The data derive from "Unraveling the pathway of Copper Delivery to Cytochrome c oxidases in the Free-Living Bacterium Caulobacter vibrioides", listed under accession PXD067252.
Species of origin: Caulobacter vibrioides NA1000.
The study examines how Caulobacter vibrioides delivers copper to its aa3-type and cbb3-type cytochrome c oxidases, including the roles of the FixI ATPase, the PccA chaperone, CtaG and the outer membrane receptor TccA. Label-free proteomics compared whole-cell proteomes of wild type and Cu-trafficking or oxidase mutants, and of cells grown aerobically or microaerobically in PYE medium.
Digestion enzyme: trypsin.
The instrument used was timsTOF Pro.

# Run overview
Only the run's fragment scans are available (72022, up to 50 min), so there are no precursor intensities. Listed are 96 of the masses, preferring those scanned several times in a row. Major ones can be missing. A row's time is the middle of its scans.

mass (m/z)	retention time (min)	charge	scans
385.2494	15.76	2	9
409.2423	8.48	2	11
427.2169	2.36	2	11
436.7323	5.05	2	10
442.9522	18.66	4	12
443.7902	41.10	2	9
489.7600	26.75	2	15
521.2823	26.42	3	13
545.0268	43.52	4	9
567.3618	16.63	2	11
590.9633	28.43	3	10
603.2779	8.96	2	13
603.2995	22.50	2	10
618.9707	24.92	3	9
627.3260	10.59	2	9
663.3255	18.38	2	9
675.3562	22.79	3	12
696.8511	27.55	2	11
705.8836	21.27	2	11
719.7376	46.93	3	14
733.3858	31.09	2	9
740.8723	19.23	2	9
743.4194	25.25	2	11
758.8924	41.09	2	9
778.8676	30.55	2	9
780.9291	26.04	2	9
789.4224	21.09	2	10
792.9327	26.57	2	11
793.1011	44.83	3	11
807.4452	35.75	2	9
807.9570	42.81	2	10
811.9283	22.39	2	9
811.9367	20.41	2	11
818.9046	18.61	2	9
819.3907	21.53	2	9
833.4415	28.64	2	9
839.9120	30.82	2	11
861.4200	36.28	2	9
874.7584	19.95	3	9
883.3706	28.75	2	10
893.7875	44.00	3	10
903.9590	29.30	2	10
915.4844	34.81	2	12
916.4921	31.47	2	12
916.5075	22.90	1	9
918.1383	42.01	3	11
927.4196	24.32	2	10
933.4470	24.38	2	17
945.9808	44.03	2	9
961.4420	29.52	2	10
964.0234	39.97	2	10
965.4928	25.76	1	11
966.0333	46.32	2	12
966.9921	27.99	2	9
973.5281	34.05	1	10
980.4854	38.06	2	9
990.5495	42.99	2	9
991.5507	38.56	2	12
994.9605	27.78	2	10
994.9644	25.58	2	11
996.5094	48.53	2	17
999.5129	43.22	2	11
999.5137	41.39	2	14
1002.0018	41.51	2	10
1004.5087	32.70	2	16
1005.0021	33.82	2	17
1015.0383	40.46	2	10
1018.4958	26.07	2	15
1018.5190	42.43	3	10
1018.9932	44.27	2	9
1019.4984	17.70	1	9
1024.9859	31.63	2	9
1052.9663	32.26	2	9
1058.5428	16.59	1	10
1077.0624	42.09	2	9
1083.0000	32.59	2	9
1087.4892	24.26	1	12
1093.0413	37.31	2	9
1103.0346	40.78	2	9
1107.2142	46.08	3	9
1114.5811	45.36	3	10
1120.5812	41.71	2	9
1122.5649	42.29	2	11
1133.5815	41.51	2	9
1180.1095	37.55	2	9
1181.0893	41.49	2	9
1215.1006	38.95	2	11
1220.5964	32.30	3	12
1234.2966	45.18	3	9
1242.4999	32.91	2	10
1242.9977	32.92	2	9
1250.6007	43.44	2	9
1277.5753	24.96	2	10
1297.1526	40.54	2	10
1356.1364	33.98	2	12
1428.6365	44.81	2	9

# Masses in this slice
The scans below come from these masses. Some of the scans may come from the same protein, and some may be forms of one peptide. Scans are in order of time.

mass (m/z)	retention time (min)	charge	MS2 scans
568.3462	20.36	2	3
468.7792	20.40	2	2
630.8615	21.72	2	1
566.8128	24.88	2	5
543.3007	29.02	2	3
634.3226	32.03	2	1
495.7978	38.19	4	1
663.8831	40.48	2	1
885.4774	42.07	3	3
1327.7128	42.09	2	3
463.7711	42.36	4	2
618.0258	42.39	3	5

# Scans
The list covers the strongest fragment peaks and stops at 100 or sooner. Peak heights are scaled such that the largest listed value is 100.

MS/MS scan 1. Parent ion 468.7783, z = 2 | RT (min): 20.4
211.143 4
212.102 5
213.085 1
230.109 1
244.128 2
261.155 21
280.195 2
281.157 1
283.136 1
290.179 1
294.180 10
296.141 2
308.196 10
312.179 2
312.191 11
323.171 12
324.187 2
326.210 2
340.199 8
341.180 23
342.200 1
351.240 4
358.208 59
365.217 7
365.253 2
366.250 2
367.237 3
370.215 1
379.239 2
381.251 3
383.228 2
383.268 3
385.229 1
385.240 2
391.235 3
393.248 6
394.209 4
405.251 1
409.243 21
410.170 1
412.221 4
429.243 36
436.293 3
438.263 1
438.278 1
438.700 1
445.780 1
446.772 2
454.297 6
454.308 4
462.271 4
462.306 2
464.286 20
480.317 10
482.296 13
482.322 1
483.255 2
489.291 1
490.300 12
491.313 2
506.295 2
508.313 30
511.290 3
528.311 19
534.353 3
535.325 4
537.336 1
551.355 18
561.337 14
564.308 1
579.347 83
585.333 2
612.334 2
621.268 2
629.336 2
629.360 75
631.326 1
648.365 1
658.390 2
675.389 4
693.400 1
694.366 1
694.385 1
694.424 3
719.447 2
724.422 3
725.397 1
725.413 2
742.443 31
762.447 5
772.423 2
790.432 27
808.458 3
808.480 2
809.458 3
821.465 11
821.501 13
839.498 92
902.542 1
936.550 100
Likeliest peptide: PPITVAPNK - confident
Source protein: M16 family peptidase (CCNA_02661, A0A0H3CB39)
Ion assignments: 261.16 y2 | 358.21 y3 | 429.24 y4 | 528.31 y5 | 629.36 y6 | 742.44 y7 | 839.50 y8 | 308.20 b3 | 409.24 b4 | 508.31 b5 | 579.35 b6 | 790.43 b8 | 244.13 y2-NH3 | 340.20 y3-H2O | 341.18 y3-NH3 | 412.22 y4-NH3 | 511.29 y5-NH3 | 612.33 y6-NH3 | 725.41 y7-NH3 | 391.24 b4-H2O | 490.30 b5-H2O | 561.34 b6-H2O | 658.39 b7-H2O | 772.42 b8-H2O | 381.25 a4 | 480.32 a5 | 551.36 a6 | 762.45 a8 | 936.55 prec | 211.14 int. PI | 212.10 int. PN | 283.14 int. APN | 294.18 int. PIT-H2O | 312.19 int. PIT | 385.24 int. ITVA | 482.30 int. PITVA

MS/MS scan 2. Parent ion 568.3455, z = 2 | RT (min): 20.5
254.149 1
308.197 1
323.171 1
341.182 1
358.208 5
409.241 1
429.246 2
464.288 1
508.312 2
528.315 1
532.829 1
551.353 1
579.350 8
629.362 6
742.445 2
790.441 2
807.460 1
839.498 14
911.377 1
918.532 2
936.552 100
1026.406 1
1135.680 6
Compared with scan 1, the neutral mass is about 199.13 Da heavier. The peaks in common include scan 1's y3, y4, y5, y6, y7 and y8.
Likeliest peptide: AKPPITVAPNK - confident
Source protein: M16 family peptidase (CCNA_02661, A0A0H3CB39)
Ion assignments: 358.21 y3 | 429.25 y4 | 528.32 y5 | 629.36 y6 | 742.45 y7 | 839.50 y8 | 936.55 y9 | 532.83 y10++ | 341.18 y3-NH3 | 1135.68 prec | 308.20 int. PPI | 508.31 int. PPITV | 579.35 int. PPITVA

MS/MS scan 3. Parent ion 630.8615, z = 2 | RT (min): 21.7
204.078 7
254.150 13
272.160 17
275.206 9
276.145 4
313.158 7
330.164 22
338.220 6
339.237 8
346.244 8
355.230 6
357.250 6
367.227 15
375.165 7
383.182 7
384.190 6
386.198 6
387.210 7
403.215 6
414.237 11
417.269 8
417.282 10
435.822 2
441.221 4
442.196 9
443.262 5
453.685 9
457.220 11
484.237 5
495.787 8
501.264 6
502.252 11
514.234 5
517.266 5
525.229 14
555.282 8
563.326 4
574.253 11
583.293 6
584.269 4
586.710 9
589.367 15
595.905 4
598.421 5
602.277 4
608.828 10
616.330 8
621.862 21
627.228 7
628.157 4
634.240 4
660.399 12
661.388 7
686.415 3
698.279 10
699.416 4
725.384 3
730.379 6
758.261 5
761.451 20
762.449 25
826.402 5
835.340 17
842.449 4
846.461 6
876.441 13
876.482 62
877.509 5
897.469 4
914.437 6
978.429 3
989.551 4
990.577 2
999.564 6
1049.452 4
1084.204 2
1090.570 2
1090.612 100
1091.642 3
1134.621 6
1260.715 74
Likeliest peptide: AVTLDTATAAAKK - confident
Source protein: M16 family peptidase (CCNA_02661, A0A0H3CB39)
Ion assignments: 275.21 y2 | 346.24 y3 | 417.28 y4 | 589.37 y6 | 660.40 y7 | 761.45 y8 | 876.48 y9 | 989.55 y10 | 1090.61 y11 | 272.16 b3 | 254.15 b3-H2O | 367.23 b4-H2O | 897.47 b10-H2O | 621.86 prec-H2O++ | 1260.72 prec | 330.16 int. TLD

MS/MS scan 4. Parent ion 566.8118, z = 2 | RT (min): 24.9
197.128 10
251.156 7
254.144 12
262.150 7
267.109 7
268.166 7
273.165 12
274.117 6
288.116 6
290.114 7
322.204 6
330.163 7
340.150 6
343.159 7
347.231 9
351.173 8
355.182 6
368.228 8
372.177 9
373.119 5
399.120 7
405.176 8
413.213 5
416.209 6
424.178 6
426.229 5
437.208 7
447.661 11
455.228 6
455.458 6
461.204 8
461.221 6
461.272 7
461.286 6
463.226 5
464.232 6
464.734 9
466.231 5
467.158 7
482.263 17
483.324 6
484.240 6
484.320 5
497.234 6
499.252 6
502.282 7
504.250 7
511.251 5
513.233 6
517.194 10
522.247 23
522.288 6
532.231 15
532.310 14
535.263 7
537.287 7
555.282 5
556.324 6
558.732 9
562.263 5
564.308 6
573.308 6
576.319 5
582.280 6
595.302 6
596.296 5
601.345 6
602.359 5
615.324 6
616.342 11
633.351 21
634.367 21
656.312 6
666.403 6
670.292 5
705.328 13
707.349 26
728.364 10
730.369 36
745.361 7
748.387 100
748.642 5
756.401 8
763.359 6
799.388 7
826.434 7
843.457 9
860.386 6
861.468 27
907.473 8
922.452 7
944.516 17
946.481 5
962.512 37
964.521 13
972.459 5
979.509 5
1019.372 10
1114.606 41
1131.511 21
Against scan 3, the neutral mass is about 128.10 Da lighter. Shifted by that mass: that scan's y6 to 461.27 (y5 here), y7 to 532.31 (y6 here), y8 to 633.35 (y7 here), y9 to 748.39 (y8 here), y10 to 861.47 (y9 here).
Likeliest peptide: AVTLDTATAAAK - confident
Source protein: M16 family peptidase (CCNA_02661, A0A0H3CB39)
Ion assignments: 461.27 y5 | 532.31 y6 | 633.35 y7 | 748.39 y8 | 861.47 y9 | 962.51 y10 | 730.37 y8-H2O | 843.46 y9-H2O | 944.52 y10-H2O | 522.29 y11-H2O++ | 482.26 b5-H2O | 826.43 b9-H2O | 330.16 int. TLD

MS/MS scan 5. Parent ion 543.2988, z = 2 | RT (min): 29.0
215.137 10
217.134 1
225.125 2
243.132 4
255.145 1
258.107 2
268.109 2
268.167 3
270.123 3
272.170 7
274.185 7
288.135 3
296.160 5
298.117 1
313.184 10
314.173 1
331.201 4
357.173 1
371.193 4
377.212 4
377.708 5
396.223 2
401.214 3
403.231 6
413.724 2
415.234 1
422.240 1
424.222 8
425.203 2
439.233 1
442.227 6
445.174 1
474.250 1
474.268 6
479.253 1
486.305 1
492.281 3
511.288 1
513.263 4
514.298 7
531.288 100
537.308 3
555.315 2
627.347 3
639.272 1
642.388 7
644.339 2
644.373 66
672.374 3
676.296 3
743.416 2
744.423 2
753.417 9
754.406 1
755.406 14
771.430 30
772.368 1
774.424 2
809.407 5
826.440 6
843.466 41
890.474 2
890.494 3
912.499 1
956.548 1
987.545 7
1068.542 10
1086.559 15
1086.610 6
Likeliest peptide: ELAQLGAEVR - confident
Source protein: M16 family peptidase (CCNA_02661, A0A0H3CB39)
Ion assignments: 274.19 y2 | 403.23 y3 | 474.27 y4 | 531.29 y5 | 644.37 y6 | 843.47 y8 | 422.24 y8++ | 956.55 y9 | 243.13 b2 | 314.17 b3 | 442.23 b4 | 555.32 b5 | 627.35 y6-NH3 | 754.41 y7-H2O | 755.41 y7-NH3 | 377.71 y7-H2O++ | 826.44 y8-NH3 | 413.72 y8-NH3++ | 225.13 b2-H2O | 296.16 b3-H2O | 424.22 b4-H2O | 425.20 b4-NH3 | 537.31 b5-H2O | 215.14 a2 | 258.11 int. GAE | 313.18 int. LAQ | 371.19 int. LGAE
Likely also present: VPFAWGKPGK, charge 2, m/z 543.81; its peaks: 415.23 b4 | 486.31 y5 | 743.42 y7 | 987.55 y9

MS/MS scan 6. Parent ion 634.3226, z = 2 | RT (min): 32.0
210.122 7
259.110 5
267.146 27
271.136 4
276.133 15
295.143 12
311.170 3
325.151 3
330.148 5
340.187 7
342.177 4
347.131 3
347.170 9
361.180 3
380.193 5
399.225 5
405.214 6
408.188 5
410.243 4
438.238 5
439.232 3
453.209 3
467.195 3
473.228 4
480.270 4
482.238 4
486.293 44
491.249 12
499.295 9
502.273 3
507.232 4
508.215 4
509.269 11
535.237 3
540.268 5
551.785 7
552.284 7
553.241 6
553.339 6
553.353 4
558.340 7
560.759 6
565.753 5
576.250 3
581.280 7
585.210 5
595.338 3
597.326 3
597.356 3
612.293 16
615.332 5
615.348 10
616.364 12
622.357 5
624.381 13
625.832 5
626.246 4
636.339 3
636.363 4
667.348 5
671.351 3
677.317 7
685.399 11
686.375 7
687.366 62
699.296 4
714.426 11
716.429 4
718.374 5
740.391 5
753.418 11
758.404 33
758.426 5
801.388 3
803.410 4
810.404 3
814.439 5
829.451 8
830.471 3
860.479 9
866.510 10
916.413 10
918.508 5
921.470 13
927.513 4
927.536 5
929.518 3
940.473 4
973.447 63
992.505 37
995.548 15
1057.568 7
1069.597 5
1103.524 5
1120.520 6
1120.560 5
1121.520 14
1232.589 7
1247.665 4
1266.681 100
Likeliest peptide: FQAYAPVQTDK - confident
Source protein: M16 family peptidase (CCNA_02661, A0A0H3CB39)
Ion assignments: 491.25 y4 | 687.37 y6 | 758.40 y7 | 921.47 y8 | 992.51 y9 | 1120.56 y10 | 276.13 b2 | 347.17 b3 | 581.28 b5 | 1121.52 b10 | 473.23 y4-H2O | 740.39 y7-H2O | 551.79 y10-H2O++ | 259.11 b2-NH3 | 330.15 b3-NH3 | 1103.52 b10-H2O | 552.28 y10-H2O++ 13C

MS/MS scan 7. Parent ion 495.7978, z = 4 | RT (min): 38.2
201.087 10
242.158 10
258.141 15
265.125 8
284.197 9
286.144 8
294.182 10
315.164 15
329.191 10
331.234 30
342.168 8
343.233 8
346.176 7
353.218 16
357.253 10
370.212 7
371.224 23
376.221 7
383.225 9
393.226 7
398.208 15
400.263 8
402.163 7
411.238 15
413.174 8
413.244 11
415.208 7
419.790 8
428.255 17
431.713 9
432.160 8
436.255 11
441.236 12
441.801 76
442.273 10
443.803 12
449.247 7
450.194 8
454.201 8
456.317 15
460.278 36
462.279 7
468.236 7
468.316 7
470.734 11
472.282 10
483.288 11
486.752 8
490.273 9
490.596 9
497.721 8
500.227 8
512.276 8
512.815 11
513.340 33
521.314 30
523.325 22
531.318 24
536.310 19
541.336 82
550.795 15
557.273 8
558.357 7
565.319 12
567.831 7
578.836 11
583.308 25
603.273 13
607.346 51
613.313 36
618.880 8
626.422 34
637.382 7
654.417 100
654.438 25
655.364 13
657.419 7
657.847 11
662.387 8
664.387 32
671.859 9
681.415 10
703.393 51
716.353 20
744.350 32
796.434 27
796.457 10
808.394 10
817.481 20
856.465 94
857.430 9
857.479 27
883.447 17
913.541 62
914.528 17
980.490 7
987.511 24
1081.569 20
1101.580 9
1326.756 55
Likeliest peptide: KELLGIIGDKPITAAELAK - confident
Source protein: M16 family peptidase (CCNA_02661, A0A0H3CB39)
Ion assignments: 331.23 y3 | 460.28 y4 | 531.32 y5 | 703.39 y7 | 913.54 y9 | 521.31 y10++ | 578.84 y11++ | 607.35 y12++ | 1326.76 y13 | 258.14 b2 | 371.22 b3 | 541.34 b5 | 654.42 b6 | 442.27 y4-H2O | 512.82 y10-NH3++ | 655.36 y13-NH3++ | 353.22 b3-H2O | 523.33 b5-H2O | 637.38 b6-NH3 | 681.42 b13-NH3++ | 343.23 a3 | 513.34 a5 | 626.42 a6 | 284.20 int. LLG | 383.23 int. PITA | 583.31 int. PITAAE

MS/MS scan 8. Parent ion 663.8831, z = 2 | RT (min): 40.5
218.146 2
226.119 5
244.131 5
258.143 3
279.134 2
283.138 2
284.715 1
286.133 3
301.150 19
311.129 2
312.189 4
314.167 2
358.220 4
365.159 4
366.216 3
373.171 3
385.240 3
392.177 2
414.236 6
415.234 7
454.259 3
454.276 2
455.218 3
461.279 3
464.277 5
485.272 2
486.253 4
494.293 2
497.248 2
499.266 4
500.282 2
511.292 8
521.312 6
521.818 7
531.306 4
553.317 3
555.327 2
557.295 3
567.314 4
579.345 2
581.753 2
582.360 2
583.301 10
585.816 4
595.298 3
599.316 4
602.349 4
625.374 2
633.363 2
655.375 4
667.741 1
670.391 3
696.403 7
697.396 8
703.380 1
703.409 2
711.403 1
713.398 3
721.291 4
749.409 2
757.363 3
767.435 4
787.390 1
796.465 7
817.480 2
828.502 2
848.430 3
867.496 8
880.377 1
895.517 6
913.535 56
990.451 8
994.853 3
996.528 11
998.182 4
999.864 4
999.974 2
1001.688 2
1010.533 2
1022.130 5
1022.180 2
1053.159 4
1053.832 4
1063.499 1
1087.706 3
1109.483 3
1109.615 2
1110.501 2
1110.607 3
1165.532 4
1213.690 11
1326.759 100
Relative to scan 7, the neutral mass is about 653.41 Da lighter. Shared peaks include that scan's y5, y7, y9 and y10++.
Likeliest peptide: IGDKPITAAELAK - confident
Source protein: M16 family peptidase (CCNA_02661, A0A0H3CB39)
Ion assignments: 218.15 y2 | 531.31 y5 | 602.35 y6 | 703.41 y7 | 913.54 y9 | 521.31 y10++ | 1213.69 y12 | 414.24 b4 | 511.29 b5 | 796.47 b8 | 867.50 b9 | 996.53 b10 | 1109.62 b11 | 895.52 y9-H2O | 258.14 a3 | 655.38 prec-NH3++ | 1326.76 prec | 226.12 int. TAA-H2O | 244.13 int. TAA | 301.15 int. GDK | 312.19 int. PIT | 373.17 int. TAAE | 521.82 y10++ 13C

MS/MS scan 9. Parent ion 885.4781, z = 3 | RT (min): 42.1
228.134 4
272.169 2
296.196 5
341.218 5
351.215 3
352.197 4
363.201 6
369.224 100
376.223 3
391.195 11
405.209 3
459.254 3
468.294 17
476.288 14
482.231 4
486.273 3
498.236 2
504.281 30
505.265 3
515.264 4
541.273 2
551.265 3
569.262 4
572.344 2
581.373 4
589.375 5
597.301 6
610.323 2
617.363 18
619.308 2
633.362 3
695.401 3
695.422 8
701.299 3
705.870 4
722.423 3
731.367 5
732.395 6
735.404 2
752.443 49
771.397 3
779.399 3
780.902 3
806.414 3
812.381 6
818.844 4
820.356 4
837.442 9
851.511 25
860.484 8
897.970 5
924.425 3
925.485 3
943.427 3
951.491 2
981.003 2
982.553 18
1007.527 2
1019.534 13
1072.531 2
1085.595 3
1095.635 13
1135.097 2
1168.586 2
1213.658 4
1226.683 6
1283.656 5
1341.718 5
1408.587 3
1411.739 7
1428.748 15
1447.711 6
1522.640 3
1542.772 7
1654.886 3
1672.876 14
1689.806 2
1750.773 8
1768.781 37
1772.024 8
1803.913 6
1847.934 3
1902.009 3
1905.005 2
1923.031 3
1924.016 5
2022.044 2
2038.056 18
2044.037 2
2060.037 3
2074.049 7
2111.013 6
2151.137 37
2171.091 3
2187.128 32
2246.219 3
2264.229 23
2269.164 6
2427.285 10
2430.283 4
Likeliest peptide: GAVYLIDKPGAQQSMLMVGNLVPPR - confident
Source protein: M16 family peptidase (CCNA_02661, A0A0H3CB39)
Ion assignments: 272.17 y2 | 369.22 y3 | 468.29 y4 | 581.37 y5 | 695.42 y6 | 752.44 y7 | 851.51 y8 | 982.55 y9 | 1095.64 y10 | 1226.68 y11 | 897.97 y17++ | 1923.03 y18 | 2038.06 y19 | 1019.53 y19++ | 2151.14 y20 | 2264.23 y21 | 2427.29 y22 | 228.13 b3 | 391.20 b4 | 504.28 b5 | 617.36 b6 | 732.40 b7 | 860.48 b8 | 1085.60 b11 | 1213.66 b12 | 1341.72 b13 | 1428.75 b14 | 1672.88 b16 | 1803.91 b17 | 2074.05 b20 | 2187.13 b21 | 351.22 y3-H2O | 352.20 y3-NH3 | 1905.01 y18-H2O | 2246.22 y21-H2O | 486.27 b5-H2O | 1411.74 b14-NH3 | 705.87 b14-H2O++ | 1542.77 b15-NH3 | 771.40 b15-H2O++ | 2269.16 b22-NH3 | 1135.10 b22-NH3++ | 363.20 a4 | 476.29 a5 | 589.38 a6 | 376.22 int. VYL | 505.27 int. YLID

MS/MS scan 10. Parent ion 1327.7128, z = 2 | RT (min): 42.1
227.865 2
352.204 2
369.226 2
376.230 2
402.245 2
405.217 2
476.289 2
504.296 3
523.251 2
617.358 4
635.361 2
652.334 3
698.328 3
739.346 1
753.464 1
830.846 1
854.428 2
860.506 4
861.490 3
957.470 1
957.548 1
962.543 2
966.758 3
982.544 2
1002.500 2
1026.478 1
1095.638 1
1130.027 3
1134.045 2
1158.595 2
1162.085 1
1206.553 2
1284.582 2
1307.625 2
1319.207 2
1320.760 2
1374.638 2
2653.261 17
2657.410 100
Same neutral mass as scan 9, at another charge and at about the same time. Shared peaks include that scan's b6, y3, y9 and y10.
Likeliest peptide: GAVYLIDKPGAQQSMLMVGNLVPPR - possible
Source protein: M16 family peptidase (CCNA_02661, A0A0H3CB39), if the peptide is right
Ion assignments: 369.23 y3 | 982.54 y9 | 1095.64 y10 | 617.36 b6 | 957.55 b9 | 352.20 y3-NH3 | 1319.21 prec-NH3++

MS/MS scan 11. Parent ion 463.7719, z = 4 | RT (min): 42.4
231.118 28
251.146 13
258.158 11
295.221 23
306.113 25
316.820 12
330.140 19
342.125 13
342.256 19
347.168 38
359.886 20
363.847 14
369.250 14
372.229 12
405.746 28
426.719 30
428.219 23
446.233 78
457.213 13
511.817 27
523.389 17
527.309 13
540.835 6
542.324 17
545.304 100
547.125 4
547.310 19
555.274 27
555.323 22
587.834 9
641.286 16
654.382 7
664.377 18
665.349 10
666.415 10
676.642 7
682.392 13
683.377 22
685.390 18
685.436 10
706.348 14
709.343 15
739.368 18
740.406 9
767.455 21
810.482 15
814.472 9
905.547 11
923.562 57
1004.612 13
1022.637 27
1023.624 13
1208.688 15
Likeliest peptide: KVIKPDELVWVVVGDR - probable
Source protein: M16 family peptidase (CCNA_02661, A0A0H3CB39)
Ion assignments: 347.17 y3 | 446.23 y4 | 545.30 y5 | 810.48 b7 | 405.75 b7++ | 923.56 b8 | 1022.64 b9 | 511.82 b9++ | 1208.69 b10 | 654.38 b11++ | 330.14 y3-NH3 | 428.22 y4-H2O | 905.55 b8-H2O | 1004.61 b9-H2O

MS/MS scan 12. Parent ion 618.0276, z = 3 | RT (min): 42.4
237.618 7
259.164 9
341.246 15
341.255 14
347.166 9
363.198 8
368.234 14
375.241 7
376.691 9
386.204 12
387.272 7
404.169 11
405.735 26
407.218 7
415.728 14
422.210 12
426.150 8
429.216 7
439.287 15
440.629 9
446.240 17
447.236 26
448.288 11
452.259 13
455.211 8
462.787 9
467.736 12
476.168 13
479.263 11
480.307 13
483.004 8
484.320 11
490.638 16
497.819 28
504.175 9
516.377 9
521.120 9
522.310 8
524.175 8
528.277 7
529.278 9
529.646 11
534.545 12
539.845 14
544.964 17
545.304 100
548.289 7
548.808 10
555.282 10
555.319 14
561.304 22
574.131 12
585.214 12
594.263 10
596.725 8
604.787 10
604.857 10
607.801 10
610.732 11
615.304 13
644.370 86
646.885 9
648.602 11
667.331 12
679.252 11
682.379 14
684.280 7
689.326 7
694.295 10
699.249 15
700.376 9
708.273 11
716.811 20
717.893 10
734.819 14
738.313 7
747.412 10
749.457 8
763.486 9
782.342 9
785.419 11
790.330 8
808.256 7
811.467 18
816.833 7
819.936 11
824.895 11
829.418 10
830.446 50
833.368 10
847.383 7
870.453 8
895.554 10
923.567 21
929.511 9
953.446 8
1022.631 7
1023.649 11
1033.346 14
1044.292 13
The same neutral mass as scan 11, in a different charge state and at about the same time. Recurring here: that scan's b8, b9, y3, y4 and y5.
Likeliest peptide: KVIKPDELVWVVVGDR - confident
Source protein: M16 family peptidase (CCNA_02661, A0A0H3CB39)
Ion assignments: 347.17 y3 | 446.24 y4 | 545.30 y5 | 644.37 y6 | 830.45 y7 | 415.73 y7++ | 929.51 y8 | 341.26 b3 | 405.74 b7++ | 923.57 b8 | 1022.63 b9 | 604.86 b10++ | 429.22 y4-NH3 | 528.28 y5-NH3 | 407.22 y7-NH3++ | 747.41 y13-H2O++ | 895.55 a8 | 455.21 int. PDEL

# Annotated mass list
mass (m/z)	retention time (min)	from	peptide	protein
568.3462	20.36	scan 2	AKPPITVAPNK	M16 family peptidase (A0A0H3CB39)
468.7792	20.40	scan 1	PPITVAPNK	M16 family peptidase (A0A0H3CB39)
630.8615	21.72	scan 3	AVTLDTATAAAKK	M16 family peptidase (A0A0H3CB39)
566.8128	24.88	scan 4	AVTLDTATAAAK	M16 family peptidase (A0A0H3CB39)
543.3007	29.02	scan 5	ELAQLGAEVR	M16 family peptidase (A0A0H3CB39)
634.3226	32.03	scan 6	FQAYAPVQTDK	M16 family peptidase (A0A0H3CB39)
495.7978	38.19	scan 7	KELLGIIGDKPITAAELAK	M16 family peptidase (A0A0H3CB39)
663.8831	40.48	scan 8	IGDKPITAAELAK	M16 family peptidase (A0A0H3CB39)
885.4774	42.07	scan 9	GAVYLIDKPGAQQSMLMVGNLVPPR	M16 family peptidase (A0A0H3CB39)
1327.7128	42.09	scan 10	GAVYLIDKPGAQQSMLMVGNLVPPR (uncertain)	M16 family peptidase (A0A0H3CB39), if the peptide is right
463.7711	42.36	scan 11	KVIKPDELVWVVVGDR	M16 family peptidase (A0A0H3CB39)
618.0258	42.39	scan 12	KVIKPDELVWVVVGDR	M16 family peptidase (A0A0H3CB39)

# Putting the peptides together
- Scans 1, 2, 3, 4, 5, 6, 7, 8, 9, 11 and 12: 10 peptides of M16 family peptidase (CCNA_02661, A0A0H3CB39). These scans cover residues 568-577, 715-750, 800-810, 820-838 and 883-910 of its 935 residues. Scan 10 may belong here too.